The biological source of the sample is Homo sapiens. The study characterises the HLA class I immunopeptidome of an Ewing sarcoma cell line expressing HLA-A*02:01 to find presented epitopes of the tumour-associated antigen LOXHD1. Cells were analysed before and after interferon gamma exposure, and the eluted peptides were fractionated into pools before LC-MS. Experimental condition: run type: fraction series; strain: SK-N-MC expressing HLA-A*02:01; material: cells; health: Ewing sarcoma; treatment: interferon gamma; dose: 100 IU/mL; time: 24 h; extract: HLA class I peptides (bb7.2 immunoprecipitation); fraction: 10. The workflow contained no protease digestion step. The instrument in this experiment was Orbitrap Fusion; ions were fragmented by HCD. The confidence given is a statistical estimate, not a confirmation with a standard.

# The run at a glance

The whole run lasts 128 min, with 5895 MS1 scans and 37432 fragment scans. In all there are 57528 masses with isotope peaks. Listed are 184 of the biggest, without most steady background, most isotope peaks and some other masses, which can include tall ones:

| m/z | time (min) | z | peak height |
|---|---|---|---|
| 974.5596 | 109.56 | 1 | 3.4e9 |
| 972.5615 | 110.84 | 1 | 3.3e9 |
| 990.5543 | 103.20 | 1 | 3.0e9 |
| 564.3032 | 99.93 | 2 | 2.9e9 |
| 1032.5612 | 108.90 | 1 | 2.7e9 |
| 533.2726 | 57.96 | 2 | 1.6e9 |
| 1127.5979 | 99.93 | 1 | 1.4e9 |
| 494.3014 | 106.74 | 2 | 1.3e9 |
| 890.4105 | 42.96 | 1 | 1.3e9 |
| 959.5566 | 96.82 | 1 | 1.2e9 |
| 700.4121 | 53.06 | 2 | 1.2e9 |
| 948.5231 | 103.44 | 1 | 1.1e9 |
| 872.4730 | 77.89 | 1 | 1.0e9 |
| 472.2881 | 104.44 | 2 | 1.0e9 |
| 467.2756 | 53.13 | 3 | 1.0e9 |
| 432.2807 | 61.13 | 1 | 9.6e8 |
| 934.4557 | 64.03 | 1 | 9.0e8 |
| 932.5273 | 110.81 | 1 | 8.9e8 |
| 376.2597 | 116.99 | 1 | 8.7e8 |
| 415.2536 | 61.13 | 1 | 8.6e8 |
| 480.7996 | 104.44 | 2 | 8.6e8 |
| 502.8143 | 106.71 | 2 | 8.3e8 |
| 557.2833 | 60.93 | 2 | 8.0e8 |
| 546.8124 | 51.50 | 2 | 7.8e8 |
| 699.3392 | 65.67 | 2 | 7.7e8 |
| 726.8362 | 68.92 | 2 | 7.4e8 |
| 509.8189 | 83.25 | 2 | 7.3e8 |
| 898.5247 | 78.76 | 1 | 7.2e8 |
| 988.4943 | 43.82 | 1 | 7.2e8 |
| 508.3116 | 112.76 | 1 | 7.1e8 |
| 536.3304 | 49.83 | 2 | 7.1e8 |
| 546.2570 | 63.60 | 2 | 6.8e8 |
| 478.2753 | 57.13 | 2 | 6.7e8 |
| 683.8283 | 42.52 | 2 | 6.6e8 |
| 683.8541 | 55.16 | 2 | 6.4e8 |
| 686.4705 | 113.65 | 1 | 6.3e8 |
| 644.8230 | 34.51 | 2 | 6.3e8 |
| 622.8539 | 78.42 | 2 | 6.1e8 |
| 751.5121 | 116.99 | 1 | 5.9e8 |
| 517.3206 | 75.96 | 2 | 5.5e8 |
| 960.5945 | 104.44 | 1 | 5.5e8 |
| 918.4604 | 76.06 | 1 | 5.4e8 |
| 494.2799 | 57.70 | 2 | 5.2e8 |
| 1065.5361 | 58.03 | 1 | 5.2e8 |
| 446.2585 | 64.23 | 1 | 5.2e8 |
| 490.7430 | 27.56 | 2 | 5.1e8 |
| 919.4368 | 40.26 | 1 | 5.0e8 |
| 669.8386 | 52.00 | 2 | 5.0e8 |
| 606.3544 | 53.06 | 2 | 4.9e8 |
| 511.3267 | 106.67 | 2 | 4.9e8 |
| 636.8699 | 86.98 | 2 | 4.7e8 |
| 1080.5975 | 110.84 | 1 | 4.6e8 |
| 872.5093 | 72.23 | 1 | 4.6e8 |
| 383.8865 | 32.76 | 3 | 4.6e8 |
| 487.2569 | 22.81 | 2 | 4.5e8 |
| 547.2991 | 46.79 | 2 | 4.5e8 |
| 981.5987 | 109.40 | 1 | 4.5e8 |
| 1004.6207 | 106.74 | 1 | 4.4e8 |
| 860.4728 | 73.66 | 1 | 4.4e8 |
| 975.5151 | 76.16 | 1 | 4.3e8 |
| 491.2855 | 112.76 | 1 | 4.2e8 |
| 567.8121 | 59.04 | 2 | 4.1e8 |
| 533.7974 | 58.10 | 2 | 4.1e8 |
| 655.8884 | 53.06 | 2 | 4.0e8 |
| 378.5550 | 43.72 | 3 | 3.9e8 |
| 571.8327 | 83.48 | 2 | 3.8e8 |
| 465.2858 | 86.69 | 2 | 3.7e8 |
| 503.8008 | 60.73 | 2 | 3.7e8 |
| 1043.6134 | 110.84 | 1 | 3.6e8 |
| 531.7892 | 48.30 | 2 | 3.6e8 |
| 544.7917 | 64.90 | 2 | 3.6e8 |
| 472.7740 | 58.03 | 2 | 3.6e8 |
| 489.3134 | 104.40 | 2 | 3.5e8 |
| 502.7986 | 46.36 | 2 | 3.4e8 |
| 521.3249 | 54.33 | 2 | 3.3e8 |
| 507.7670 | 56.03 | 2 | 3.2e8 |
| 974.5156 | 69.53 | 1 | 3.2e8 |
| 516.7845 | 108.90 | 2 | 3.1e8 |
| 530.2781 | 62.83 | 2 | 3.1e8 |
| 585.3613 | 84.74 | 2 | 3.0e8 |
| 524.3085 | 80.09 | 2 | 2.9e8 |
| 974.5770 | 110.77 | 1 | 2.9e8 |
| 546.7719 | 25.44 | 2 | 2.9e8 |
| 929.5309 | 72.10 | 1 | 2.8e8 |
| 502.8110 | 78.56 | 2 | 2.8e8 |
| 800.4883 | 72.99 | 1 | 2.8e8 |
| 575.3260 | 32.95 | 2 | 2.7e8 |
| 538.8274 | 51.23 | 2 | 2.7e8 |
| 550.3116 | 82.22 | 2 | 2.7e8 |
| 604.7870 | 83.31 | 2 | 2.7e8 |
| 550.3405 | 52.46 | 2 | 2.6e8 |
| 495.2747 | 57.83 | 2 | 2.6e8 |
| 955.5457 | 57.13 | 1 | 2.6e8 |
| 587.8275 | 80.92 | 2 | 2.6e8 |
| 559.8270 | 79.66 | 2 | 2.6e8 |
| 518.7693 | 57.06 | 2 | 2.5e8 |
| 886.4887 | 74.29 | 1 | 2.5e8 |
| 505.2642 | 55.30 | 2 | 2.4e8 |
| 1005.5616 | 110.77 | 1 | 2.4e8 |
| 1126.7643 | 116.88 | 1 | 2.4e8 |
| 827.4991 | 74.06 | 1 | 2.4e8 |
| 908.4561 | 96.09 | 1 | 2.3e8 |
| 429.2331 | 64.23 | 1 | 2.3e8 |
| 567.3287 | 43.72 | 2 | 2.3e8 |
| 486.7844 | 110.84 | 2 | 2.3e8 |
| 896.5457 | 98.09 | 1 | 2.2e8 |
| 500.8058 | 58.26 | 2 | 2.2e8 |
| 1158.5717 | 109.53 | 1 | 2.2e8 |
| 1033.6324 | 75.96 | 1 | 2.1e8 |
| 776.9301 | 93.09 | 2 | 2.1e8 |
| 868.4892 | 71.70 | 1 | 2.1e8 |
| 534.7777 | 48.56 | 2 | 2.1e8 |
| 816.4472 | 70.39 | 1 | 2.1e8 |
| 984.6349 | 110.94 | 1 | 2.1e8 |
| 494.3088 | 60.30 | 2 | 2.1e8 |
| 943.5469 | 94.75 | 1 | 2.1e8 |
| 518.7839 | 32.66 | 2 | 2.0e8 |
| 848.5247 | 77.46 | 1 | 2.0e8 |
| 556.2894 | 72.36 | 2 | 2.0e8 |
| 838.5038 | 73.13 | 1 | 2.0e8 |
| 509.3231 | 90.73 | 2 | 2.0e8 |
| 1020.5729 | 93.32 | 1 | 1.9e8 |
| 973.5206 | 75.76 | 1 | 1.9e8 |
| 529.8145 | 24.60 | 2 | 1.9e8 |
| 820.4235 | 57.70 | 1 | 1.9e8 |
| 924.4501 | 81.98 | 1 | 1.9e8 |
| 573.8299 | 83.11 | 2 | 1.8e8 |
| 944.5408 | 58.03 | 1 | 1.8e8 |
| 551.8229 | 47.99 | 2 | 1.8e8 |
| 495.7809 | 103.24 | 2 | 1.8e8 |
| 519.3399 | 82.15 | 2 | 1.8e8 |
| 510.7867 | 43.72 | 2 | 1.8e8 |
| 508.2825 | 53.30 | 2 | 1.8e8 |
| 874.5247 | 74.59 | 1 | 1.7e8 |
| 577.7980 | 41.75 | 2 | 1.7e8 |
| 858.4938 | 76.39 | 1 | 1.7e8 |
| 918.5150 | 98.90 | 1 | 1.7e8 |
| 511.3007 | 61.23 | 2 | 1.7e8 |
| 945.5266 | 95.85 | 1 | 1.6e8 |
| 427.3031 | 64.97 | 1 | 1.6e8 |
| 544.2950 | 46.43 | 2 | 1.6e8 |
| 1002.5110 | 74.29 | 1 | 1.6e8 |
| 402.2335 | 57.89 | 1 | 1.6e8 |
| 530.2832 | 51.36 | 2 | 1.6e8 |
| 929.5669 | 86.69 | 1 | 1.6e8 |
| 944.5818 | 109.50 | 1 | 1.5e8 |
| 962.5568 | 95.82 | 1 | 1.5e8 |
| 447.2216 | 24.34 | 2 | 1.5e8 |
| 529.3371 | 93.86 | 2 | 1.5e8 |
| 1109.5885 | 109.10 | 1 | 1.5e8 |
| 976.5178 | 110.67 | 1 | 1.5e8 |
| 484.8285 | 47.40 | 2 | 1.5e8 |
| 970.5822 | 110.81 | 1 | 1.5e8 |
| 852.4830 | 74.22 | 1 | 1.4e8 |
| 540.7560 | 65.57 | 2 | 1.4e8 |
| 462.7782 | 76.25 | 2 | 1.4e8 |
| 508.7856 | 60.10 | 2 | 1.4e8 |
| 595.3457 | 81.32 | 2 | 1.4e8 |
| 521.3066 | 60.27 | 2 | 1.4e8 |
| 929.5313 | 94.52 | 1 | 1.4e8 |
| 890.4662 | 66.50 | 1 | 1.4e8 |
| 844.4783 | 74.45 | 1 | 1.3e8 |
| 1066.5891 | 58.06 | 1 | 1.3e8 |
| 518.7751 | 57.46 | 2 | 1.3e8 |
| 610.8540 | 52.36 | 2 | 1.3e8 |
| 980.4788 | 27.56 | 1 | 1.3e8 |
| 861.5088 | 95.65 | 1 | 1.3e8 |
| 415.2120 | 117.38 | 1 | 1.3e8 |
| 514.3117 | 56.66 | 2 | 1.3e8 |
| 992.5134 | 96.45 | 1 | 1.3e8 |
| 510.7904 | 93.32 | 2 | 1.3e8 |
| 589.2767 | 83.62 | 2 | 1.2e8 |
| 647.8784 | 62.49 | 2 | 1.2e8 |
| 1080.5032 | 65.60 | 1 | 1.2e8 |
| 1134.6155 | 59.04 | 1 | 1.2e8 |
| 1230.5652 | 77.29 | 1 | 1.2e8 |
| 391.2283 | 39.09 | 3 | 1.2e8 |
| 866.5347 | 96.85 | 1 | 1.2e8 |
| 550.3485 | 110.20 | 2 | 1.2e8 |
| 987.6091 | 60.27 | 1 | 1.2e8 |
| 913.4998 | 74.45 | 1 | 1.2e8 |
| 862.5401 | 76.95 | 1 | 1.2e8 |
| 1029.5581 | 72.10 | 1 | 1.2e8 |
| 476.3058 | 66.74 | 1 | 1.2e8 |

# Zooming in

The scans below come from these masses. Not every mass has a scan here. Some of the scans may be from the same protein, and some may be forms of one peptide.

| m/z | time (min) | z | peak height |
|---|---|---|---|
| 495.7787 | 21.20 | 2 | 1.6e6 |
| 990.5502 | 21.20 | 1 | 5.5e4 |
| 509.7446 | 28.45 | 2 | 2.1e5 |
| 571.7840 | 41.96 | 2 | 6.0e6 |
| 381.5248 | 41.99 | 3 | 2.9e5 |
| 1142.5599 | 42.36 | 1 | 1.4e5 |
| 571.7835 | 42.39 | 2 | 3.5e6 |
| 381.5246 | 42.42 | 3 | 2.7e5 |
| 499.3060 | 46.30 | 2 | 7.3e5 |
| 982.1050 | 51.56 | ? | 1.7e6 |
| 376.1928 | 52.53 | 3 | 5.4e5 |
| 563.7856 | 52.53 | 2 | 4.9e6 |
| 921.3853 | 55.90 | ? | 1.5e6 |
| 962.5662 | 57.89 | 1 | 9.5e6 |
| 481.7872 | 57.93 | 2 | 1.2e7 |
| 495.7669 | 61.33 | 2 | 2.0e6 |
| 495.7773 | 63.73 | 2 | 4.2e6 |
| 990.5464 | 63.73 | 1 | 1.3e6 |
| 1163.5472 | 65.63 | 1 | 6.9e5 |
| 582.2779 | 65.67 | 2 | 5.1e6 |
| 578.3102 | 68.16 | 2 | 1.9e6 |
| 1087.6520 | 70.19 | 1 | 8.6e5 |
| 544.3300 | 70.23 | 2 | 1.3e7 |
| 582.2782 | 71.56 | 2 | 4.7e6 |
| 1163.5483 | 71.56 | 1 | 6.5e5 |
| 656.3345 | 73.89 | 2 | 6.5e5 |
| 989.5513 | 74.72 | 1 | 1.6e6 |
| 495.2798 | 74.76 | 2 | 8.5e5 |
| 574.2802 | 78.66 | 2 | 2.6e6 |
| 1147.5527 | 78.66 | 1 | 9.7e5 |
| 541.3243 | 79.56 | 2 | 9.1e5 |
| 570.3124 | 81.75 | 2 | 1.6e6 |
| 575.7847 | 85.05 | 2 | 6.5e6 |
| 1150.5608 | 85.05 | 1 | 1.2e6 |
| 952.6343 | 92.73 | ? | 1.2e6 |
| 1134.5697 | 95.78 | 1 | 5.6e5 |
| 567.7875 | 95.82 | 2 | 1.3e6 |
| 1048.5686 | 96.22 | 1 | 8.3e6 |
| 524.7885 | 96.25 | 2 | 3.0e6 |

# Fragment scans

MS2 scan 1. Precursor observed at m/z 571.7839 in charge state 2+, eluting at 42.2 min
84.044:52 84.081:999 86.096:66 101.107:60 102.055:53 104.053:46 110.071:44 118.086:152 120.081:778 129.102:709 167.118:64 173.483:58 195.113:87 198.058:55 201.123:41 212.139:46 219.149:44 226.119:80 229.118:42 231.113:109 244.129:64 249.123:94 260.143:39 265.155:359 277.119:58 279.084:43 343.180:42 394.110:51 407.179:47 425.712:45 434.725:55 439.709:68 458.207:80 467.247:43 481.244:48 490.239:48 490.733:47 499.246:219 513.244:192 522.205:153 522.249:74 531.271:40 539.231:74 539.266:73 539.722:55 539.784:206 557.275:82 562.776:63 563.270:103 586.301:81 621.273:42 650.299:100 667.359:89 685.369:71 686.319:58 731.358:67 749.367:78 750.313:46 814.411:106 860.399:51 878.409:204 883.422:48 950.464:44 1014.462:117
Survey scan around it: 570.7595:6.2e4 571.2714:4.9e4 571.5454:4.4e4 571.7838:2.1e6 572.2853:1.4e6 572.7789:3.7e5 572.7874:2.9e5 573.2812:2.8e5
Peptide candidates:
- KMM[+15.9949]DKVEFV (confidence 98%)
Protein: Serine--tRNA ligase, cytoplasmic (SARS1, P49591)
Peak annotations:
84.081 → K-17 immonium
120.081 → F immonium
265.155 → y2
539.784 → p-64^2+
878.409 → b7
513.244 → b8^2+
522.205 → b4
118.086 → y1
1014.462 → y8
814.411 → b7-64
563.270 → p-17^2+
650.299 → b5
586.301 → b5-64
458.207 → b4-64
749.367 → b6
685.369 → b6-64
439.709 → b7^2+
731.358 → b6-18
562.776 → p-18^2+
101.107 → a1
102.055 → E immonium
84.044 → E-18 immonium
394.110 → int. MM[+15.9949]D
860.399 → b7-18
883.422 → y7
407.179 → b3
104.053 → M immonium
950.464 → y8-64
343.180 → b3-64
260.143 → b2

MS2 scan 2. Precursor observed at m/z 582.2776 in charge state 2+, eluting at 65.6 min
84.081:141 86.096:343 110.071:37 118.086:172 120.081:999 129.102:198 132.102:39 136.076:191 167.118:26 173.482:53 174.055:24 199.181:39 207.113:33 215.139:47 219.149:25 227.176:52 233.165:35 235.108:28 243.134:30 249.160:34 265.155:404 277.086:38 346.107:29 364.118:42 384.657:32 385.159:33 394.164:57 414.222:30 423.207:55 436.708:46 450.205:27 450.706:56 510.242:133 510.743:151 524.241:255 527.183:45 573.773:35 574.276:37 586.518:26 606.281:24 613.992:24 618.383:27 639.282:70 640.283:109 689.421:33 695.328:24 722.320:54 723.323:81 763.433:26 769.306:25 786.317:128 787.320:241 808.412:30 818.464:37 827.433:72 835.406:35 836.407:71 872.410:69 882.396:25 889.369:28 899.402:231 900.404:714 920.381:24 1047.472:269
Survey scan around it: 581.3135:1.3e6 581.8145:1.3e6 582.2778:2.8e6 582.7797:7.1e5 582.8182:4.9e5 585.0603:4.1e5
Peptide candidates:
- KMYSEM[+15.9949]IFV (confidence 99%)
Protein: AarF domain-containing protein kinase 1 (ADCK1, Q86TW2)
Peak annotations:
120.081 → F immonium
265.155 → y2
86.096 → L/I immonium
899.402 → b7
136.076 → Y immonium
118.086 → y1
84.081 → K-17 immonium
510.242 → b4
786.317 → b6
639.282 → b5
423.207 → b3
722.320 → b6-64
527.183 → int. YSEM[+15.9949]
364.118 → int. SEM[+15.9949]
277.086 → int. EM[+15.9949]
835.406 → b7-64
384.657 → b6-18^2+
346.107 → int. SEM[+15.9949]-18
450.205 → b7^2+

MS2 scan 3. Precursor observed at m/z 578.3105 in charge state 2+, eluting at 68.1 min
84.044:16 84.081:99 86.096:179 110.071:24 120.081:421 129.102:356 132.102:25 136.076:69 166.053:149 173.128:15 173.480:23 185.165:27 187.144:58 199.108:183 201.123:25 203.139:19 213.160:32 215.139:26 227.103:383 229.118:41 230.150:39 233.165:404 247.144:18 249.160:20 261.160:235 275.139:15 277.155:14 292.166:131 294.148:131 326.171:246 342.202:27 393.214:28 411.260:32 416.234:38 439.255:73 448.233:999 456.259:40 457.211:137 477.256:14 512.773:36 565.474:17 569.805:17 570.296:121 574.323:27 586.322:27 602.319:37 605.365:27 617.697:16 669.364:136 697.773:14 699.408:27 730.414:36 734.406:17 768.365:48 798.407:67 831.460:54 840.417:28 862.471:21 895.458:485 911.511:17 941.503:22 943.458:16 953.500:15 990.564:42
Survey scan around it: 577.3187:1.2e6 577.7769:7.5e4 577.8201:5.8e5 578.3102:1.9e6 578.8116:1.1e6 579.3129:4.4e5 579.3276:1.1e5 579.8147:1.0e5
Peptide candidates:
- FLPEVIYKM[+15.9949] (confidence 99%)
Protein: Glycerophosphodiester phosphodiesterase 1 (GDE1, Q9NZC3)
Peak annotations:
448.233 → y7^2+
895.458 → y7
120.081 → F immonium
233.165 → a2
227.103 → int. PE
326.171 → int. PEV
261.160 → b2
199.108 → int. PE-28
86.096 → L/I immonium
166.053 → y1
457.211 → y3
669.364 → y5
292.166 → int. YK
294.148 → y2
570.296 → y4
84.081 → K-17 immonium
439.255 → int. LPEV
136.076 → Y immonium
798.407 → y6
831.460 → y7-64
990.564 → b8
229.118 → int. EV
230.150 → y2-64
416.234 → y7-64^2+
602.319 → int. PEVIY
730.414 → int. PEVIYK
213.160 → int. VI
393.214 → y3-64
699.408 → b6
342.202 → int. EVI
605.365 → y5-64
185.165 → int. VI-28
586.322 → b5
201.123 → int. EV-28
862.471 → b7
249.160 → int. IY-28
734.406 → y6-64
84.044 → E-18 immonium
277.155 → int. IY

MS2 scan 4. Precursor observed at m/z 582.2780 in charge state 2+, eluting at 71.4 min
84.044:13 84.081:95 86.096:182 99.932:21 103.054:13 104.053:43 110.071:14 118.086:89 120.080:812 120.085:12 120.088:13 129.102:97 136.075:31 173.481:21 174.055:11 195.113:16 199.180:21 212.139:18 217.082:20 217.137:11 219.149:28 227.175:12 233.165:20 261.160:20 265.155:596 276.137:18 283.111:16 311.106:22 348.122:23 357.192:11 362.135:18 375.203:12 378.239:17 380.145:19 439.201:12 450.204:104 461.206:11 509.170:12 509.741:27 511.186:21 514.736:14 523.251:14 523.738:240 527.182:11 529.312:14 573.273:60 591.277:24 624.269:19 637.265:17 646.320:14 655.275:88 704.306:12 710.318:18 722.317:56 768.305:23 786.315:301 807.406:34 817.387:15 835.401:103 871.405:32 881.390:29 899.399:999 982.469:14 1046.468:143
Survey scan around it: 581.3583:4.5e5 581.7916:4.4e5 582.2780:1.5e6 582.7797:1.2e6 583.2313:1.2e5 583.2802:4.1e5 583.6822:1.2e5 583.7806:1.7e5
Same precursor as scan 2, but 6 min later. A modification may sit on another residue here, which would move the fragments between the two sites. Recurring here: that scan's b6, b7, b7^2+, y1 and y2.
Peptide candidates:
- KM[+15.9949]YSEMIFV (confidence 99%)
Protein: AarF domain-containing protein kinase 1 (ADCK1, Q86TW2)
Peak annotations:
899.399 → b7
120.080 → F immonium
265.155 → y2
786.315 → b6
523.738 → b8^2+
86.096 → L/I immonium
1046.468 → b8
450.204 → b7^2+
835.401 → b7-64
84.081 → K-17 immonium
118.086 → y1
655.275 → b5
573.273 → p-18^2+
722.317 → b6-64
104.053 → M immonium
871.405 → a7
136.075 → Y immonium
881.390 → b7-18
591.277 → b5-64
768.305 → b6-18
348.122 → int. SEM
311.106 → int. M[+15.9949]Y
511.186 → int. YSEM
217.082 → int. SE
261.160 → int. IF
233.165 → int. IF-28
380.145 → int. YSE
212.139 → b2-64
362.135 → int. YSE-18
276.137 → b2
637.265 → b5-18
378.239 → y3
283.111 → int. M[+15.9949]Y-28
514.736 → b8-18^2+
982.469 → b8-64
84.044 → E-18 immonium
439.201 → b3
375.203 → b3-64
527.182 → int. M[+15.9949]YSE
461.206 → int. SEMI

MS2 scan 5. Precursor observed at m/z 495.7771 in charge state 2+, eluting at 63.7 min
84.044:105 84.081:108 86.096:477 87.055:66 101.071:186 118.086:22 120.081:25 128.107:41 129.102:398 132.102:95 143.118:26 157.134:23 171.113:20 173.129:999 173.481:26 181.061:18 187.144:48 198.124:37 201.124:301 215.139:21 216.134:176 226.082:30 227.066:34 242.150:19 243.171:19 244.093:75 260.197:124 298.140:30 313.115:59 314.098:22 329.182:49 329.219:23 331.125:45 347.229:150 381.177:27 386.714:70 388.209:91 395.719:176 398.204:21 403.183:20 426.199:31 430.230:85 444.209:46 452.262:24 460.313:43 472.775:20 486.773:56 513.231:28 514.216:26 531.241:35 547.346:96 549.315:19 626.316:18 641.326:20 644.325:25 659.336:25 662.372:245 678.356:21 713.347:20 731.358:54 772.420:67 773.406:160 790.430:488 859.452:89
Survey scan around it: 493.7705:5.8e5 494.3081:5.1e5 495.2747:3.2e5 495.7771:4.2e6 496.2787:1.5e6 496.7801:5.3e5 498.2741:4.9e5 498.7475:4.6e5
Peptide candidates:
- SLQDSLSKL (confidence 99%)
Protein: Rootletin (CROCC, Q5TZA2) (or a close relative)
Peak annotations:
173.129 → a2
790.430 → y7
86.096 → L/I immonium
201.124 → b2
662.372 → y6
101.071 → Q immonium
395.719 → y7^2+
216.134 → int. SK
773.406 → y7-17
347.229 → y3
260.197 → y2
84.081 → K-17 immonium
84.044 → Q-17 immonium
547.346 → y5
132.102 → y1
859.452 → b8
430.230 → b8^2+
244.093 → int. QD
386.714 → y7-18^2+
772.420 → y7-18
313.115 → int. QDS-18
486.773 → p-18^2+
731.358 → b7
329.182 → b3
444.209 → b4
331.125 → int. QDS
460.313 → y4
198.124 → int. SK-18
531.241 → b5
426.199 → b4-18
513.231 → b5-18
514.216 → b5-17
644.325 → b6
452.262 → y8^2+
329.219 → y3-18
403.183 → int. DSLS
713.347 → b7-18
243.171 → y2-17
242.150 → int. LQ
626.316 → b6-18

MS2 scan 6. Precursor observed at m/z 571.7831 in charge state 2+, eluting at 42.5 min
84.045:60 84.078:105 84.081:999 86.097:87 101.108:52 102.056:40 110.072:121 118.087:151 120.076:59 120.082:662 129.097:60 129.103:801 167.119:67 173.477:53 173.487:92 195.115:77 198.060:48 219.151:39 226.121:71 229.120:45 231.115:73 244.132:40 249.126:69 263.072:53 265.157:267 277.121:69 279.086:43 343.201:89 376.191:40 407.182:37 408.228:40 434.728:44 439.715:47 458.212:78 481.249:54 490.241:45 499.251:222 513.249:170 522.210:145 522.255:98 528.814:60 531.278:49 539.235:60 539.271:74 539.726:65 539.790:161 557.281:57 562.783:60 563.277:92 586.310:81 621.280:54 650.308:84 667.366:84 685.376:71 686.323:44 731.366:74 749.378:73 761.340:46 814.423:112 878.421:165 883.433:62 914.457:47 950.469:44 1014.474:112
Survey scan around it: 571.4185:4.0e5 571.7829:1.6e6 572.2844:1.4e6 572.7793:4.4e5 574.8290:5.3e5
The same precursor as scan 1 and at about the same time. The peaks in common include scan 1's b6, b7, b7^2+, b8^2+, y1, y2, y7 and y8.
Peptide candidates:
- KMM[+15.9949]DKVEFV (confidence 95%)
Protein: Serine--tRNA ligase, cytoplasmic (SARS1, P49591)
Peak annotations:
84.081 → K-17 immonium
120.082 → F immonium
265.157 → y2
513.249 → b8^2+
878.421 → b7
539.790 → p-64^2+
118.087 → y1
522.210 → b4
1014.474 → y8
814.423 → b7-64
563.277 → p-17^2+
343.201 → int. DKV
650.308 → b5
586.310 → b5-64
458.212 → b4-64
731.366 → b6-18
749.378 → b6
685.376 → b6-64
883.433 → y7
84.045 → E-18 immonium
562.783 → p-18^2+
101.108 → a1
439.715 → b7^2+
490.241 → int. M[+15.9949]DKV
950.469 → y8-64
376.191 → y3-18
102.056 → E immonium
407.182 → b3

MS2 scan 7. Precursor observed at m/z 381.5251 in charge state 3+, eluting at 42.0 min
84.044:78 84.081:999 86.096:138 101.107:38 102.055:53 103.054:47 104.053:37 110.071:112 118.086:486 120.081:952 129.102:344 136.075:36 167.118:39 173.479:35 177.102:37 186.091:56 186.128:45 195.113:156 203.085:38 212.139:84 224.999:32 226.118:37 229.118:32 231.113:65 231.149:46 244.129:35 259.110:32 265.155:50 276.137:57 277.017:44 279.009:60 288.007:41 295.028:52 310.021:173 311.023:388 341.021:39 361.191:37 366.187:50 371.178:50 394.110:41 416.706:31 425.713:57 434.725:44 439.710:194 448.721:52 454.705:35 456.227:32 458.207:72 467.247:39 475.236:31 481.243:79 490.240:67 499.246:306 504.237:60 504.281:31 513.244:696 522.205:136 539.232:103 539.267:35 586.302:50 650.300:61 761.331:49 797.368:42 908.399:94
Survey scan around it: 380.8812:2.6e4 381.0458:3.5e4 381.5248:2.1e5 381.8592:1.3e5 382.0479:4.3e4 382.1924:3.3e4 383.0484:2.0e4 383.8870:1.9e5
Same neutral mass as scan 1, in a different charge state and at about the same time. A modification may sit on another residue here, which would move the fragments between the two sites. Recurring here: scan 1's b4, b5, b7^2+, b8^2+, y1 and y2.
Peptide candidates:
- KM[+15.9949]MDKVEFV (confidence 98%)
Protein: Serine--tRNA ligase, cytoplasmic (SARS1, P49591)
Peak annotations:
84.081 → K-17 immonium
120.081 → F immonium
513.244 → b8^2+
118.086 → y1
439.710 → b7^2+
522.205 → b4
212.139 → b2-64
84.044 → E-18 immonium
458.207 → b4-64
650.300 → b5
504.237 → b8-18^2+
276.137 → b2
102.055 → E immonium
265.155 → y2
586.302 → b5-64
366.187 → b6-18^2+
394.110 → int. M[+15.9949]MD
101.107 → a1
104.053 → M immonium
259.110 → b2-17
504.281 → int. KVEF

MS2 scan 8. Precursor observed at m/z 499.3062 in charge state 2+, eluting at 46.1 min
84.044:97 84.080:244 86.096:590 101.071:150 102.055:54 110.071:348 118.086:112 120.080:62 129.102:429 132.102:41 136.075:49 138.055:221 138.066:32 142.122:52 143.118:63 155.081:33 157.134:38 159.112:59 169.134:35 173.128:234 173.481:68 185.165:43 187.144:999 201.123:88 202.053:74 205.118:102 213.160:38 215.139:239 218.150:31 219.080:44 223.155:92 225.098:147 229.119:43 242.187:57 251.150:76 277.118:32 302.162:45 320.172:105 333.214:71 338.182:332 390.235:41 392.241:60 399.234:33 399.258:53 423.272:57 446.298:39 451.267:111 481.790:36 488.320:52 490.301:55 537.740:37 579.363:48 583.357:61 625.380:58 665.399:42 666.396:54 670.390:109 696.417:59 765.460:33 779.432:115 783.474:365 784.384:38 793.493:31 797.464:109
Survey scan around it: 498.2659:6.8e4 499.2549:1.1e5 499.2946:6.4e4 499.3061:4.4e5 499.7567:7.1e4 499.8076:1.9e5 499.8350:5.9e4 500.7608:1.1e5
Peptide candidates:
- TILSHIKSV (confidence 99%)
Protein: Serine/threonine-protein kinase ULK4 (ULK4, Q96C45)
Peak annotations:
187.144 → a2
86.096 → L/I immonium
783.474 → y7
110.071 → H immonium
338.182 → int. LSH
84.080 → K-17 immonium
215.139 → b2
173.128 → int. LS-28
225.098 → int. SH
118.086 → y1
451.267 → int. ILSH
670.390 → y6
320.172 → int. LSH-18
205.118 → y2
223.155 → int. HI-28
201.123 → int. LS
251.150 → int. HI
333.214 → y3
583.357 → y5
392.241 → y7^2+
242.187 → int. IK
490.301 → p-18^2+
665.399 → b6
446.298 → y4
765.460 → y7-18
793.493 → b7

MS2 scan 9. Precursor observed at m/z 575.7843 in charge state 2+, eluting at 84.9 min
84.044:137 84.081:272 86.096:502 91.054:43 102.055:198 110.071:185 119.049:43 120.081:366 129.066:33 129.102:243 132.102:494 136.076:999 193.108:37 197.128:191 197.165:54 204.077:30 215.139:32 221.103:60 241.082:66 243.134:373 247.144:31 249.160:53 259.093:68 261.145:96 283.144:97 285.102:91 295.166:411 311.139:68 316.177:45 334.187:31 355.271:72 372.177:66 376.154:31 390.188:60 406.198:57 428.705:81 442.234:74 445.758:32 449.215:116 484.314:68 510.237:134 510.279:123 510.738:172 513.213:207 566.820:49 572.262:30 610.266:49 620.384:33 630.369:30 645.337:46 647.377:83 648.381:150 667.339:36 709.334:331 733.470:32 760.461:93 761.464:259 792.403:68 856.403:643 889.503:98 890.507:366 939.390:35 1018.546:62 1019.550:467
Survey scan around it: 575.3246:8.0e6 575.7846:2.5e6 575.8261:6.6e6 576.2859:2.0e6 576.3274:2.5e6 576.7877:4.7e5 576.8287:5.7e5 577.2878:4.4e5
Peptide candidates:
- HM[+15.9949]LDPVFYL (confidence 99%)
Protein: Phospholipid-transporting ATPase VD (ATP10D, Q9P241)
Peak annotations:
136.076 → Y immonium
856.403 → b7
86.096 → L/I immonium
132.102 → y1
295.166 → y2
120.081 → F immonium
709.334 → b6
513.213 → b4
197.128 → int. PV
110.071 → H immonium
510.738 → b8^2+ isotope
510.237 → b8^2+
449.215 → b4-64
283.144 → int. FY-28
285.102 → b2
428.705 → b7^2+
442.234 → y3
792.403 → b7-64
311.139 → int. FY
221.103 → b2-64
610.266 → b5
645.337 → b6-64
334.187 → b3-64
376.154 → int. M[+15.9949]LD
247.144 → int. VF
Probably mixed in: KLLEYIEEI (2+, m/z 575.32): y2 261.145, b3 355.271, y3 390.188, b4 484.314, b5 647.377, b6 760.461, b7 889.503, b8 1018.546

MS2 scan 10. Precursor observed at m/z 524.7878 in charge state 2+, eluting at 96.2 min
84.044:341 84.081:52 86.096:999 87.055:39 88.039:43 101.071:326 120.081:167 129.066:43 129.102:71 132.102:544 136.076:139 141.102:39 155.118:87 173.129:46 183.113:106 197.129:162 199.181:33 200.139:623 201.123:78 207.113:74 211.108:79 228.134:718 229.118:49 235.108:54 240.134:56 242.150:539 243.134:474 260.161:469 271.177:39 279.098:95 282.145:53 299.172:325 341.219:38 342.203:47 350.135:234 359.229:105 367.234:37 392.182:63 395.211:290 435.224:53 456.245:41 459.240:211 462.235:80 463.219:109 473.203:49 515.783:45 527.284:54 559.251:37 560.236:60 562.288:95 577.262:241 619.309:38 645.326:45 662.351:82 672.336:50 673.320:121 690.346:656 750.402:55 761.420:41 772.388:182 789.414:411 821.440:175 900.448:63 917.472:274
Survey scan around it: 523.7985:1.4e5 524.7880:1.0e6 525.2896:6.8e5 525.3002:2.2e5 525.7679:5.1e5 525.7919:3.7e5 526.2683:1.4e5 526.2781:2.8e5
Peptide candidates:
- NLAYDIVQL (confidence 99%)
Protein: Heat shock 70 kDa protein 4 (HSPA4, P34932)
Peak annotations:
86.096 → L/I immonium
228.134 → b2
690.346 → b6
200.139 → a2
132.102 → y1
242.150 → y2-18
243.134 → y2-17
260.161 → y2
789.414 → b7
84.044 → Q-17 immonium
101.071 → Q immonium
299.172 → b3
917.472 → b8
577.262 → b5
350.135 → int. AYD
772.388 → b7-17
821.440 → y7
136.076 → Y immonium
673.320 → b6-17
463.219 → int. LAYD
359.229 → y3
279.098 → int. YD
662.351 → a6
462.235 → b4
211.108 → b2-17
201.123 → int. DI-28
207.113 → int. AY-28
900.448 → b8-17
392.182 → int. YDI
560.236 → b5-17
750.402 → y6
235.108 → int. AY
282.145 → b3-17
672.336 → b6-18
229.118 → int. DI
342.203 → y3-17
515.783 → p-18^2+
88.039 → D immonium
456.245 → int. DIVQ
761.420 → a7
271.177 → a3
87.055 → a1
341.219 → y3-18
559.251 → b5-18

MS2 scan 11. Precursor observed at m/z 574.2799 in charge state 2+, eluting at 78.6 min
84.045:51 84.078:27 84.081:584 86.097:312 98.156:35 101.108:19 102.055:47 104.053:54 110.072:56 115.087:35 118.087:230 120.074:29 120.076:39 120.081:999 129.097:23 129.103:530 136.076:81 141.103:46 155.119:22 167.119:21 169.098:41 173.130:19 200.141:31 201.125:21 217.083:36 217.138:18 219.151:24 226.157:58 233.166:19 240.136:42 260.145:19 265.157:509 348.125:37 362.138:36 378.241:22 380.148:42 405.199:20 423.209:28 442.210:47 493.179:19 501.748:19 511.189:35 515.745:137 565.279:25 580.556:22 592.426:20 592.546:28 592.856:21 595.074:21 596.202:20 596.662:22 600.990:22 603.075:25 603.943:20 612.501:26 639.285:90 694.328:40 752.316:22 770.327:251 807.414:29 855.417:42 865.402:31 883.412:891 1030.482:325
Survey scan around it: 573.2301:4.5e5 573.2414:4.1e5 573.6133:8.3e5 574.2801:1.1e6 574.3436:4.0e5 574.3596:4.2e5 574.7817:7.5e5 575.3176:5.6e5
Against scan 2, this peptide measures about 16.00 Da lighter. The peaks in common include that scan's b3, b5, y1 and y2. Moved by the same mass, divided by the ion's charge: scan 2's b6 to 770.327, b7 to 883.412, b7^2+ to 442.210.
Peptide candidates:
- KMYSEMIFV (confidence 99%)
Protein: AarF domain-containing protein kinase 1 (ADCK1, Q86TW2)
Peak annotations:
120.081 → F immonium
883.412 → b7
84.081 → K-17 immonium
265.157 → y2
1030.482 → b8
86.097 → L/I immonium
770.327 → b6
118.087 → y1
515.745 → b8^2+
639.285 → b5
136.076 → Y immonium
104.053 → M immonium
84.045 → E-18 immonium
102.055 → E immonium
442.210 → b7^2+
380.148 → int. YSE
855.417 → a7
348.125 → int. SEM
217.083 → int. SE
362.138 → int. YSE-18
511.189 → int. MYSE
865.402 → b7-18
423.209 → b3
565.279 → p-18^2+
752.316 → b6-18
378.241 → y3
405.199 → b3-18
260.145 → b2
101.108 → a1

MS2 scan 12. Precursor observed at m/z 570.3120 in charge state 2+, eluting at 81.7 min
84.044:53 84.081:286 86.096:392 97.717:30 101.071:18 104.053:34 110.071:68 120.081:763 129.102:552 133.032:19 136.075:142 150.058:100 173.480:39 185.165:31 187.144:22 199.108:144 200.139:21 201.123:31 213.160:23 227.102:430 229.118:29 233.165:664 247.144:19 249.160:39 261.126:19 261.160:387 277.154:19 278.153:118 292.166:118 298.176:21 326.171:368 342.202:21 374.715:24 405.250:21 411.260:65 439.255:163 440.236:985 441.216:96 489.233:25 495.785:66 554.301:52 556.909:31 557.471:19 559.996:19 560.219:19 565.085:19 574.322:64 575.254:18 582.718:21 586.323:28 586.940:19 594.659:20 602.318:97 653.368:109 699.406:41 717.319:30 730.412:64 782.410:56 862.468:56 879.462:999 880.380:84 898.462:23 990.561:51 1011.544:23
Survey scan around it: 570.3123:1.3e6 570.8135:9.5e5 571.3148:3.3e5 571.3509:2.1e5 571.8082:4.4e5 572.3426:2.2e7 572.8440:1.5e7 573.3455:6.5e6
Relative to scan 3, this peptide measures about 16.00 Da lighter. Shared peaks include that scan's b2, b5, b6, b7 and b8. Shifted by that mass: scan 3's y1 to 150.058, y2 to 278.153, y3 to 441.216, y4 to 554.301, y5 to 653.368.
Peptide candidates:
- FLPEVIYKM (confidence 99%)
Protein: Glycerophosphodiester phosphodiesterase 1 (GDE1, Q9NZC3)
Peak annotations:
879.462 → y7
440.236 → y7^2+
120.081 → F immonium
233.165 → a2
227.102 → int. PE
86.096 → L/I immonium
261.160 → b2
326.171 → int. PEV
84.081 → K-17 immonium
439.255 → int. LPEV
199.108 → int. PE-28
136.075 → Y immonium
292.166 → int. YK
278.153 → y2
653.368 → y5
150.058 → y1
602.318 → int. PEVIY
441.216 → y3
495.785 → b8^2+
730.412 → int. PEVIYK
862.468 → b7
782.410 → y6
84.044 → E-18 immonium
554.301 → y4
990.561 → b8
699.406 → b6
249.160 → int. IY-28
104.053 → M immonium
185.165 → int. VI-28
201.123 → int. EV-28
229.118 → int. EV
586.323 → b5
213.160 → int. VI
342.202 → int. EVI
405.250 → int. IYK
261.126 → y2-17
277.154 → int. IY

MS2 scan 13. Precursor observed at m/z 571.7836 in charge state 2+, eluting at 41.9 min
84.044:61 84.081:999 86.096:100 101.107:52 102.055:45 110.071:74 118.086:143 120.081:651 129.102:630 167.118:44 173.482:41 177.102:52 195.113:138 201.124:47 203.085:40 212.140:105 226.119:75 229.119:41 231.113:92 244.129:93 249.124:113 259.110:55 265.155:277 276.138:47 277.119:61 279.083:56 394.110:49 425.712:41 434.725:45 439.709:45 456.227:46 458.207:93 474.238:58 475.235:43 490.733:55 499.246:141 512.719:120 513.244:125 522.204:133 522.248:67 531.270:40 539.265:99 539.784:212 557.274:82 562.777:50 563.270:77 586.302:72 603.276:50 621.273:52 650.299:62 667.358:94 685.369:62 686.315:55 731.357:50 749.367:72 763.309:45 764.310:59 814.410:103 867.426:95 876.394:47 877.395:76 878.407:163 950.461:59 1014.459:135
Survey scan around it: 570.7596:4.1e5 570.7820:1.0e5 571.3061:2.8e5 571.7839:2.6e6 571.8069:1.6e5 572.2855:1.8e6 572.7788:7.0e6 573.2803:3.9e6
The same precursor as scan 1 and at about the same time. A modification may sit on another residue here, which would move the fragments between the two sites. Shared peaks include that scan's b5, b6, b7, b7^2+, b8^2+, y1, y2 and y8.
Peptide candidates:
- KM[+15.9949]MDKVEFV (confidence 99%)
Protein: Serine--tRNA ligase, cytoplasmic (SARS1, P49591)
Peak annotations:
84.081 → K-17 immonium
120.081 → F immonium
265.155 → y2
539.784 → p-64^2+
878.407 → b7
118.086 → y1
1014.459 → y8
522.204 → b4
513.244 → b8^2+
212.140 → b2-64
814.410 → b7-64
867.426 → y7
458.207 → b4-64
563.270 → p-17^2+
749.367 → b6
586.302 → b5-64
650.299 → b5
685.369 → b6-64
84.044 → E-18 immonium
950.461 → y8-64
474.238 → int. MDKV
259.110 → b2-17
101.107 → a1
562.777 → p-18^2+
731.357 → b6-18
394.110 → int. M[+15.9949]MD
276.138 → b2
102.055 → E immonium
439.709 → b7^2+

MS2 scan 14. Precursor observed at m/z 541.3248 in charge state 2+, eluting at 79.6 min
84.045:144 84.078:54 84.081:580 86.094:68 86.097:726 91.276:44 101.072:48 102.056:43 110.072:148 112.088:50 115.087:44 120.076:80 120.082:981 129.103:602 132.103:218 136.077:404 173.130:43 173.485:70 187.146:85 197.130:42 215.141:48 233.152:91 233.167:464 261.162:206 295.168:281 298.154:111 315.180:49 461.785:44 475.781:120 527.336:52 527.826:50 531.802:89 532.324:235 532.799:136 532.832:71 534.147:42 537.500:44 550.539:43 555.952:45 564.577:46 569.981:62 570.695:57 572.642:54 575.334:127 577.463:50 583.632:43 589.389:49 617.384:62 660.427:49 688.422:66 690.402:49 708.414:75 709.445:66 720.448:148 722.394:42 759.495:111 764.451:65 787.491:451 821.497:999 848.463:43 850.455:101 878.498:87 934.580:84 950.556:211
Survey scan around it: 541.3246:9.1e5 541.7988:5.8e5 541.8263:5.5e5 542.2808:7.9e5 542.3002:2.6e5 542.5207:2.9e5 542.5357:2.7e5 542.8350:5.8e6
Peptide candidates:
- FLTGRIVYI (confidence 99%)
Protein: Period circadian protein homolog 1 (PER1, O15534)
Peak annotations:
821.497 → y7
120.082 → F immonium
86.097 → L/I immonium
233.167 → a2
787.491 → b7
136.077 → Y immonium
295.168 → y2
532.324 → p-18^2+
132.103 → y1
950.556 → b8
261.162 → b2
720.448 → y6
575.334 → b5
475.781 → b8^2+
759.495 → a7
187.146 → int. LT-28
934.580 → y8
688.422 → b6
112.088 → R-17 immonium
315.180 → int. TGR
660.427 → a6
215.141 → int. LT
197.130 → int. LT-18

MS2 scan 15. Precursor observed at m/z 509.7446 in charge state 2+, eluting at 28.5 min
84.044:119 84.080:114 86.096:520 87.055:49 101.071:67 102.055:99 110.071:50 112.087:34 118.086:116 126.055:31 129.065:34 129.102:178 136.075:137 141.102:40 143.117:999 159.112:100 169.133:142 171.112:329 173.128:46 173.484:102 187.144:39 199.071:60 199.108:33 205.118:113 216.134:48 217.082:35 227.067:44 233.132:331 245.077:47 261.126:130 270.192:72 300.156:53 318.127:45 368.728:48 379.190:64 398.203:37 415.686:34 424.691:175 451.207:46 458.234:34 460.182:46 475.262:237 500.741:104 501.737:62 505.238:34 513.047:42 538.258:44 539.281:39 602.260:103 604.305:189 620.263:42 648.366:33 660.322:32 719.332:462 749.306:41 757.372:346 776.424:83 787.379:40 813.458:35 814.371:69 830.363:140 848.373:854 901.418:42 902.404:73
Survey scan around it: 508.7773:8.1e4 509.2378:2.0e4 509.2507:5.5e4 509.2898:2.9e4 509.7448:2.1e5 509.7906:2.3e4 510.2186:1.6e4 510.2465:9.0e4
Peptide candidates:
- GIEDENRSV (confidence 99%)
Protein: Nuclear pore complex protein Nup205 (NUP205, Q92621)
Peak annotations:
143.117 → a2
848.373 → y7
86.096 → L/I immonium
719.332 → y6
171.112 → b2
475.262 → y4
604.305 → y5
424.691 → y7^2+
830.363 → y7-18
84.044 → E-18 immonium
118.086 → y1
205.118 → y2
500.741 → p-18^2+
102.055 → E immonium
814.371 → b7
300.156 → b3
87.055 → N immonium
245.077 → int. ED
451.207 → b8^2+
227.067 → int. ED-18
217.082 → int. ED-28
415.686 → y7-18^2+
112.087 → R-17 immonium
458.234 → y4-17

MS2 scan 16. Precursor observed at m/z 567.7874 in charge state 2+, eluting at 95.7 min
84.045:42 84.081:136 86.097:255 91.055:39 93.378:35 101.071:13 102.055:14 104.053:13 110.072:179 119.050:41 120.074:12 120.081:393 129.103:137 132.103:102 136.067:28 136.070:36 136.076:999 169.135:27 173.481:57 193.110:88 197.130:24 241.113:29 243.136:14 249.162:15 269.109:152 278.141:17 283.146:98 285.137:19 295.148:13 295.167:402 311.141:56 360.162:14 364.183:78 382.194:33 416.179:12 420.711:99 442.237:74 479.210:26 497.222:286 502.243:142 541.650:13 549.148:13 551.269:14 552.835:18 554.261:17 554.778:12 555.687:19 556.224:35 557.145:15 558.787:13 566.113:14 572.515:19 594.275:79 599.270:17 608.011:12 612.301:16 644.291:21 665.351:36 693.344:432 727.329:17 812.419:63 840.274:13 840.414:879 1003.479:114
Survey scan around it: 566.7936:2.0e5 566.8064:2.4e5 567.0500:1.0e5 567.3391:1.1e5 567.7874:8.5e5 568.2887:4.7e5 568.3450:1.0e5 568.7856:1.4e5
Against scan 9, this peptide measures about 15.99 Da lighter. Recurring here: that scan's y1, y2 and y3. Moved by the same mass: that scan's b2 to 269.109, b4 to 497.222, b5 to 594.275, b6 to 693.344, b7 to 840.414.
Peptide candidates:
- HMLDPVFYL (confidence 99%)
Protein: Phospholipid-transporting ATPase VD (ATP10D, Q9P241)
Peak annotations:
136.076 → Y immonium
840.414 → b7
693.344 → b6
295.167 → y2
120.081 → F immonium
497.222 → b4
86.097 → L/I immonium
110.072 → H immonium
269.109 → b2
502.243 → b8^2+
1003.479 → b8
132.103 → y1
420.711 → b7^2+
283.146 → int. FY-28
594.275 → b5
364.183 → b3-18
442.237 → y3
812.419 → a7
311.141 → int. FY
665.351 → a6
382.194 → b3
241.113 → a2
169.135 → int. PV-28
479.210 → b4-18
197.130 → int. PV
360.162 → int. MLD
558.787 → p-18^2+
104.053 → M immonium

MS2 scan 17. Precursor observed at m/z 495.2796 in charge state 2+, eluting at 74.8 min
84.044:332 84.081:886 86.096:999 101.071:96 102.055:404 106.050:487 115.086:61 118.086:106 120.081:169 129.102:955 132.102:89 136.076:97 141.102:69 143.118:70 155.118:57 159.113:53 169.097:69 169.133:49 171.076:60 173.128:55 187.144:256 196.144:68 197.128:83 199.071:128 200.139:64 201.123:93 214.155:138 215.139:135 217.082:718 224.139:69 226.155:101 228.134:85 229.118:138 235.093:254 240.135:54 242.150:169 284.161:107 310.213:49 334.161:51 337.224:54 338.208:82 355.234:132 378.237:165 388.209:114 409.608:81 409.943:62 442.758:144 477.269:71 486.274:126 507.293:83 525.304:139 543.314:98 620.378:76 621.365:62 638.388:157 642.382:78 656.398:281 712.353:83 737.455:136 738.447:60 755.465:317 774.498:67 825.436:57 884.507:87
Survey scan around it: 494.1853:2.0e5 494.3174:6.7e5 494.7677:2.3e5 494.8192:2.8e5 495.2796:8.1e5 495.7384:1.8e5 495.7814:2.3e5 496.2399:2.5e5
Peptide candidates:
- QLISTLVES (confidence 98%)
Protein: Nuclear pore complex protein Nup205 (NUP205, Q92621)
Peak annotations:
86.096 → L/I immonium
217.082 → y2-18
106.050 → y1
102.055 → E immonium
84.044 → E-18 immonium
755.465 → b7
656.398 → b6
187.144 → int. TL-28
235.093 → y2
242.150 → b2
638.388 → b6-18
525.304 → b5-18
214.155 → a2
229.118 → int. VE
737.455 → b7-18
215.139 → int. TL
355.234 → b3
486.274 → p-18^2+
543.314 → b5
101.071 → a1
201.123 → int. IS
884.507 → b8
197.128 → int. TL-18
338.208 → b3-17
224.139 → b2-18
738.447 → b7-17
173.128 → int. IS-28
337.224 → b3-18
334.161 → y3

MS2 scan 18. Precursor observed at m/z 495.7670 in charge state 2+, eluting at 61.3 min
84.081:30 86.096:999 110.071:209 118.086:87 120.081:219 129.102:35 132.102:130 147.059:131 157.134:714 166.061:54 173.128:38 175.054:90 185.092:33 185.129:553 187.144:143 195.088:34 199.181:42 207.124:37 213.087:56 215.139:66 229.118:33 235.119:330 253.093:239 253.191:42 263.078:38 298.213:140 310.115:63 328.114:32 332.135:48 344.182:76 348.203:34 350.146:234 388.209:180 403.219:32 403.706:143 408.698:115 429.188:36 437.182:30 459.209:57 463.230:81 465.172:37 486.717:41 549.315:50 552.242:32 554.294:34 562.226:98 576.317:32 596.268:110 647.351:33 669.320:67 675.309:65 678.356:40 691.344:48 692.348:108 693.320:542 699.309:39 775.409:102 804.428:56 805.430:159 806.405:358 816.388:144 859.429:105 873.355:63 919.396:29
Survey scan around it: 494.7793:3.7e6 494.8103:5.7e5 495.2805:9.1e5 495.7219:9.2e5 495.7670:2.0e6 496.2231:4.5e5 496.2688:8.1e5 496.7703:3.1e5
Peptide candidates:
- ALLPHDPDL (confidence 99%)
Protein: Zinc finger SWIM domain-containing protein 5 (ZSWIM5, Q9P217) (or a close relative)
Peak annotations:
86.096 → L/I immonium
157.134 → a2
185.129 → b2
693.320 → y6
806.405 → y7
235.119 → int. PH
253.093 → int. HD
350.146 → int. PHD
110.071 → H immonium
403.706 → y7^2+
298.213 → b3
132.102 → y1
596.268 → y5
859.429 → b8
562.226 → int. PHDPD
463.230 → int. LPHD
344.182 → y3
675.309 → y6-18
459.209 → y4
213.087 → int. DP
465.172 → int. HDPD
207.124 → int. PH-28
348.203 → int. LPH
647.351 → b6
185.092 → int. DP-28
229.118 → y2-18
328.114 → int. DPD
Probably mixed in: ACFDGHLEV (2+, m/z 495.72): y1 118.086, b2 175.054, y5 554.294, y6 669.320, y7 816.388, b8 873.355, y8 919.396

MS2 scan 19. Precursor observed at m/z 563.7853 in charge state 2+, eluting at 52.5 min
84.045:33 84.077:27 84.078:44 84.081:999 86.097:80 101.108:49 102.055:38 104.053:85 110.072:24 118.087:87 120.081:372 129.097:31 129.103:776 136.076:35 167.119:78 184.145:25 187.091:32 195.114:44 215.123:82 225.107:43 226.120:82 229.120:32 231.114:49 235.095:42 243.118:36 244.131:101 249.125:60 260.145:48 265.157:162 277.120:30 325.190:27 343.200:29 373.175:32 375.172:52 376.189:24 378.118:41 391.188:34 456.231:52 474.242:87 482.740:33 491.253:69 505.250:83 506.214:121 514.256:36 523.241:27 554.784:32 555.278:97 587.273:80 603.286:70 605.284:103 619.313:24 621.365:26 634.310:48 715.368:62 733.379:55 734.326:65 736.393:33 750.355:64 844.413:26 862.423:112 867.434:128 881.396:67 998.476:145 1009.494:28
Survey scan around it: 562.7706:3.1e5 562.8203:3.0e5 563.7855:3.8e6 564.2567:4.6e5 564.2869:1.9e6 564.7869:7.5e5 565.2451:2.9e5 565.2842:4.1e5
Relative to scan 6, this peptide measures about 16.00 Da lighter. The peaks in common include that scan's y1 and y2. Moved by the same mass: that scan's b3 to 391.188, b4 to 506.214, b5 to 634.310, b6 to 733.379, b7 to 862.423.
Peptide candidates:
- KMMDKVEFV (confidence 99%)
Protein: Serine--tRNA ligase, cytoplasmic (SARS1, P49591)
Peak annotations:
84.081 → K-17 immonium
120.081 → F immonium
265.157 → y2
998.476 → y8
867.434 → y7
506.214 → b4
862.423 → b7
555.278 → p-17^2+
474.242 → int. MDKV
118.087 → y1
104.053 → M immonium
505.250 → b8^2+
715.368 → b6-18
733.379 → b6
375.172 → int. MDK
101.108 → a1
260.145 → b2
634.310 → b5
378.118 → int. MMD
102.055 → E immonium
243.118 → b2-17
391.188 → b3
736.393 → y6
84.045 → E-18 immonium
554.784 → p-18^2+
373.175 → b3-18
343.200 → int. DKV
1009.494 → b8
621.365 → y5
844.413 → b7-18
376.189 → y3-18

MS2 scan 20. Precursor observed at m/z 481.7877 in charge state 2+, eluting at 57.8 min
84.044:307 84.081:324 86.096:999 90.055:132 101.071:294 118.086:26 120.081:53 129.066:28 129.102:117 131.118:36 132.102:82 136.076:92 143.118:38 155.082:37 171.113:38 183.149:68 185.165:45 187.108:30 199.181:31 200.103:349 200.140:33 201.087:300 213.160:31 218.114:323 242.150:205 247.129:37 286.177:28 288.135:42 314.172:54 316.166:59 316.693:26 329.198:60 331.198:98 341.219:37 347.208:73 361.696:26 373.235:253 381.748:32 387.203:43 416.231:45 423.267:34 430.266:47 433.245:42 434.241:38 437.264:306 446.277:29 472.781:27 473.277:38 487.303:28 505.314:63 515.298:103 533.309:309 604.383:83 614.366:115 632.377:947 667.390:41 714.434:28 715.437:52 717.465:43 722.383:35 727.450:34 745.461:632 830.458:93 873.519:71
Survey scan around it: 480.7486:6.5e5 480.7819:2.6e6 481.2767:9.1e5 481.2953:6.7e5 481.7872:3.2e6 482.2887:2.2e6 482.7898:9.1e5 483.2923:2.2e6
Peptide candidates:
- KAFSVVIQA (confidence 99%)
Protein: snRNA-activating protein complex subunit 1 (SNAPC1, Q16533)
Peak annotations:
86.096 → L/I immonium
632.377 → b6
745.461 → b7
200.103 → y2-18
84.081 → K-17 immonium
218.114 → y2
533.309 → b5
84.044 → Q-17 immonium
437.264 → b8^2+
201.087 → y2-17
101.071 → Q immonium
373.235 → b7^2+
242.150 → int. IQ
90.055 → y1
614.366 → b6-18
515.298 → b5-18
331.198 → y3
604.383 → a6
347.208 → b3
873.519 → b8
505.314 → a5
329.198 → b3-18
314.172 → y3-17
120.081 → F immonium
430.266 → y4
416.231 → b4-18
185.165 → int. VI-28
717.465 → a7
433.245 → int. FSVV
434.241 → b4
473.277 → p-17^2+
341.219 → int. VIQ
727.450 → b7-18
200.140 → b2
213.160 → int. VI
187.108 → int. SV
286.177 → int. SVV
472.781 → p-18^2+
316.693 → b6^2+

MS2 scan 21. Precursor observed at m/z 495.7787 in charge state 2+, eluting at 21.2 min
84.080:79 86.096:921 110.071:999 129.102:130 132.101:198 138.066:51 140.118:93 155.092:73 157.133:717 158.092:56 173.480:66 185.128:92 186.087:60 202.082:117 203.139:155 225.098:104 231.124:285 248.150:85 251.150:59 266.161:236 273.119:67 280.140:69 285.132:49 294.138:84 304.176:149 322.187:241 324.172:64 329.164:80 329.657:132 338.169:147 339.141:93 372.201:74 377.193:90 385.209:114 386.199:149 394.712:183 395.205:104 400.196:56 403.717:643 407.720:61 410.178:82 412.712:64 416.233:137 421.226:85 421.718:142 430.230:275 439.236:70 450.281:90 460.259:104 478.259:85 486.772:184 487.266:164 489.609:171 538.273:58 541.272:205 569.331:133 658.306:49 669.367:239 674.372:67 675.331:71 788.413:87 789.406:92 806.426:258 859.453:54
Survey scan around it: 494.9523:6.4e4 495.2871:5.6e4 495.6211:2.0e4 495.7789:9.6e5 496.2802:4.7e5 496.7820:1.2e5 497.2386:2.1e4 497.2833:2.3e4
Peptide candidates:
- ALHKHSNAL (confidence 99%)
Protein: 26S proteasome regulatory subunit 6B (PSMC4, P43686)
Peak annotations:
110.071 → H immonium
86.096 → L/I immonium
157.133 → a2
403.717 → y7^2+
430.230 → b8^2+
806.426 → y7
322.187 → b3
669.367 → y6
266.161 → int. HK
541.272 → y5
132.101 → y1
486.772 → p-18^2+
394.712 → b7^2+
487.266 → p-17^2+
203.139 → y2
386.199 → y4-18
304.176 → b3-18
421.718 → b8-17^2+
569.331 → b5-18
202.082 → int. SN
225.098 → int. HS
395.205 → y7-17^2+
460.259 → y8^2+
339.141 → int. HSN
185.128 → b2
789.406 → y7-17
450.281 → b4
788.413 → b7
421.226 → b8-18^2+
410.178 → int. HSNA
84.080 → K-17 immonium
273.119 → int. SNA
674.372 → b6
186.087 → int. NA
251.150 → int. LH
158.092 → int. NA-28
859.453 → b8

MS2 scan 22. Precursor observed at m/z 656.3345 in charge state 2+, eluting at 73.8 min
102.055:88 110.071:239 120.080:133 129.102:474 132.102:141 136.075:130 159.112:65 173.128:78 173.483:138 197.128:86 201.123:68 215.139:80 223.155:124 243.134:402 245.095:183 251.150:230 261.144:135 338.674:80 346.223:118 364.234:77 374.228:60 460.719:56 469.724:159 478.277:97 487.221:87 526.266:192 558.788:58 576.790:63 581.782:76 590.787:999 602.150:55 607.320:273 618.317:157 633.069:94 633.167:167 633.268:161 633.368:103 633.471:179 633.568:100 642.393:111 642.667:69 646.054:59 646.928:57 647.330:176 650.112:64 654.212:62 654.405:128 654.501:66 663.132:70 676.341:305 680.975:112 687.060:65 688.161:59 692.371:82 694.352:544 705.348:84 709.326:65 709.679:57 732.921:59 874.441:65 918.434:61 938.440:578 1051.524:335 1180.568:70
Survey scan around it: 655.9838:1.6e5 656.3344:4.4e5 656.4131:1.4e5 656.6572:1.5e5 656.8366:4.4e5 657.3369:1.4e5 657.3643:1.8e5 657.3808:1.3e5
Peptide candidates:
- HLLNESPM[+15.9949]LEL (confidence 99%)
Protein: Nuclear pore complex protein Nup205 (NUP205, Q92621)
Peak annotations:
590.787 → b10^2+
938.440 → b8
694.352 → b6
243.134 → y2-18
1051.524 → b9
676.341 → b6-18
607.320 → b5
110.071 → H immonium
251.150 → b2
526.266 → b9^2+
245.095 → int. PM[+15.9949]
647.330 → p-18^2+
469.724 → b8^2+
618.317 → y5
132.102 → y1
261.144 → y2
223.155 → a2
346.223 → b3-18
478.277 → b4
102.055 → E immonium
487.221 → int. PM[+15.9949]LE
705.348 → y6
338.674 → b6-18^2+
364.234 → b3
581.782 → b10-18^2+
1180.568 → b10
874.441 → b8-64
374.228 → y3
460.719 → b8-18^2+

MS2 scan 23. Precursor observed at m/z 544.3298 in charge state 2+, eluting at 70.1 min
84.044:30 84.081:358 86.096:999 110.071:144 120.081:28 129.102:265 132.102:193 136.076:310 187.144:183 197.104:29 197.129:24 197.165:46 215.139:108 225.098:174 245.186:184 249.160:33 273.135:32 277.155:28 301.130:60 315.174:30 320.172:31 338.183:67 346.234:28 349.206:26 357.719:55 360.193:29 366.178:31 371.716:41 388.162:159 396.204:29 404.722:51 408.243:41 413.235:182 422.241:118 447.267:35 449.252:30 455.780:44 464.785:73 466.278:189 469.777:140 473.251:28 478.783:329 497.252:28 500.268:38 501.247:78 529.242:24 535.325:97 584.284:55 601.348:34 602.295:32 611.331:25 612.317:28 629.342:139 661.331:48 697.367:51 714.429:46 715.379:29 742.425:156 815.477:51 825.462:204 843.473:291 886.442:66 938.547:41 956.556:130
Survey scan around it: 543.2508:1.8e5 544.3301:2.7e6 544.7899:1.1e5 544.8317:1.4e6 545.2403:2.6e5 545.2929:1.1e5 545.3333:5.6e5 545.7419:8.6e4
Peptide candidates:
- KLSHYLTLL (confidence 99%)
Protein: Activating signal cointegrator 1 complex subunit 3 (ASCC3, Q8N3C0)
Peak annotations:
86.096 → L/I immonium
84.081 → K-17 immonium
478.783 → b8^2+
136.076 → Y immonium
843.473 → b7
825.462 → b7-18
132.102 → y1
466.278 → b4
245.186 → y2
187.144 → int. LT-28
413.235 → b7-18^2+
225.098 → int. SH
388.162 → int. SHY
742.425 → b6
110.071 → H immonium
469.777 → b8-18^2+
629.342 → b5
956.556 → b8
422.241 → b7^2+
215.139 → int. LT
535.325 → p-18^2+
501.247 → int. LSHY
338.183 → int. LSH
301.130 → int. HY
815.477 → a7
714.429 → a6
371.716 → b6^2+
938.547 → b8-18
601.348 → a5
249.160 → int. YL-28
273.135 → int. HY-28
320.172 → int. LSH-18
315.174 → b5^2+
449.252 → b4-17
197.104 → int. SH-28
277.155 → int. YL
346.234 → y3
612.317 → b5-17
611.331 → b5-18
197.129 → int. LT-18

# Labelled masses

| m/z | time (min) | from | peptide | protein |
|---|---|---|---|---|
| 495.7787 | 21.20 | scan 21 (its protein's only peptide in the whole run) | ALHKHSNAL | PSMC4 (rests on one peptide) |
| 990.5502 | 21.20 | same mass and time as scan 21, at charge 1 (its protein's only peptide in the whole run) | ALHKHSNAL | PSMC4 (rests on one peptide) |
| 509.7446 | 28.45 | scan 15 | GIEDENRSV | NUP205 |
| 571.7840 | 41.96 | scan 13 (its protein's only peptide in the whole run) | KM[+15.9949]MDKVEFV | SARS1 (rests on one peptide) |
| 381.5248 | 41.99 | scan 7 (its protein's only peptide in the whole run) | KM[+15.9949]MDKVEFV | SARS1 (rests on one peptide) |
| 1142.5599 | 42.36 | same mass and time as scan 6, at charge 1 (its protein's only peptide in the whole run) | KMM[+15.9949]DKVEFV | SARS1 (rests on one peptide) |
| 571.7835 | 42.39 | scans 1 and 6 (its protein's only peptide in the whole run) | KMM[+15.9949]DKVEFV | SARS1 (rests on one peptide) |
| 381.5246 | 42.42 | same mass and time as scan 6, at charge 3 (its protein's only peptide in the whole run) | KMM[+15.9949]DKVEFV | SARS1 (rests on one peptide) |
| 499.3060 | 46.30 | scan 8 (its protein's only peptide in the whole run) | TILSHIKSV | ULK4 (rests on one peptide) |
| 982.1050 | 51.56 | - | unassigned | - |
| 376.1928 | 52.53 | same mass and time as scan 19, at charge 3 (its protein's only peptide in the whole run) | KMMDKVEFV | SARS1 (rests on one peptide) |
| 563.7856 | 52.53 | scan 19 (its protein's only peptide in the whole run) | KMMDKVEFV | SARS1 (rests on one peptide) |
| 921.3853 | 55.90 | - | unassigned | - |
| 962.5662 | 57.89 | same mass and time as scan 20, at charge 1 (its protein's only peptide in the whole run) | KAFSVVIQA | SNAPC1 (rests on one peptide) |
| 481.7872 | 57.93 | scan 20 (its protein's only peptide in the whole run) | KAFSVVIQA | SNAPC1 (rests on one peptide) |
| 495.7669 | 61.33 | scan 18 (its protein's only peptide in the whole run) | ALLPHDPDL | ZSWIM5 (or a close relative) (rests on one peptide) |
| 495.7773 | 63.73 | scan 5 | SLQDSLSKL | CROCC (or a close relative) |
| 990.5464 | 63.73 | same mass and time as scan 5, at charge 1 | SLQDSLSKL | CROCC (or a close relative) |
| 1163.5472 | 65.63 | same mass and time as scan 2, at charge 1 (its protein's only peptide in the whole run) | KMYSEM[+15.9949]IFV | ADCK1 (rests on one peptide) |
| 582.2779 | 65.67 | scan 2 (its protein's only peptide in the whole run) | KMYSEM[+15.9949]IFV | ADCK1 (rests on one peptide) |
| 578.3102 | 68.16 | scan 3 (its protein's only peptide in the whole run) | FLPEVIYKM[+15.9949] | GDE1 (rests on one peptide) |
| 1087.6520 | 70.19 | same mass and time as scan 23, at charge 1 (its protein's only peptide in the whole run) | KLSHYLTLL | ASCC3 (rests on one peptide) |
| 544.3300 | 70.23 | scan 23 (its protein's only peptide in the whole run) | KLSHYLTLL | ASCC3 (rests on one peptide) |
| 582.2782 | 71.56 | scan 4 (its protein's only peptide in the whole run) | KM[+15.9949]YSEMIFV | ADCK1 (rests on one peptide) |
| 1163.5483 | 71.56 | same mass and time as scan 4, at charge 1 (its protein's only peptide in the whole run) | KM[+15.9949]YSEMIFV | ADCK1 (rests on one peptide) |
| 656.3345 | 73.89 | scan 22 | HLLNESPM[+15.9949]LEL | NUP205 |
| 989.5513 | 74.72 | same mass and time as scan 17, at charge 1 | QLISTLVES | NUP205 |
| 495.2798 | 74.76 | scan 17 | QLISTLVES | NUP205 |
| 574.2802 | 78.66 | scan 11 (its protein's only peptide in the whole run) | KMYSEMIFV | ADCK1 (rests on one peptide) |
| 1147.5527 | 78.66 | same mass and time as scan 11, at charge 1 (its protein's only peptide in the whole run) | KMYSEMIFV | ADCK1 (rests on one peptide) |
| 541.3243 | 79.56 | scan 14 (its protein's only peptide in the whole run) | FLTGRIVYI | PER1 (rests on one peptide) |
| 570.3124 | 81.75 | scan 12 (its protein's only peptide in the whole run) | FLPEVIYKM | GDE1 (rests on one peptide) |
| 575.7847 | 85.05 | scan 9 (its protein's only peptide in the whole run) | HM[+15.9949]LDPVFYL | ATP10D (rests on one peptide) |
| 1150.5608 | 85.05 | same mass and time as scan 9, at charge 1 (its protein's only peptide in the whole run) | HM[+15.9949]LDPVFYL | ATP10D (rests on one peptide) |
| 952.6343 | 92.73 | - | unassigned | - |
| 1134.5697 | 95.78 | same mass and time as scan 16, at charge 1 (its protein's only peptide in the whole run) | HMLDPVFYL | ATP10D (rests on one peptide) |
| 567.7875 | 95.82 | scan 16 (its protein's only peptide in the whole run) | HMLDPVFYL | ATP10D (rests on one peptide) |
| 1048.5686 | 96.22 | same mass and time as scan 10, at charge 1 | NLAYDIVQL | HSPA4 |
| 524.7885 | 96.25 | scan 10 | NLAYDIVQL | HSPA4 |

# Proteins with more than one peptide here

- Scans 15, 17 and 22: 3 peptides of Nuclear pore complex protein Nup205 (NUP205, Q92621). These scans cover residues 709-717, 808-818 and 1158-1166 of its 2012 residues.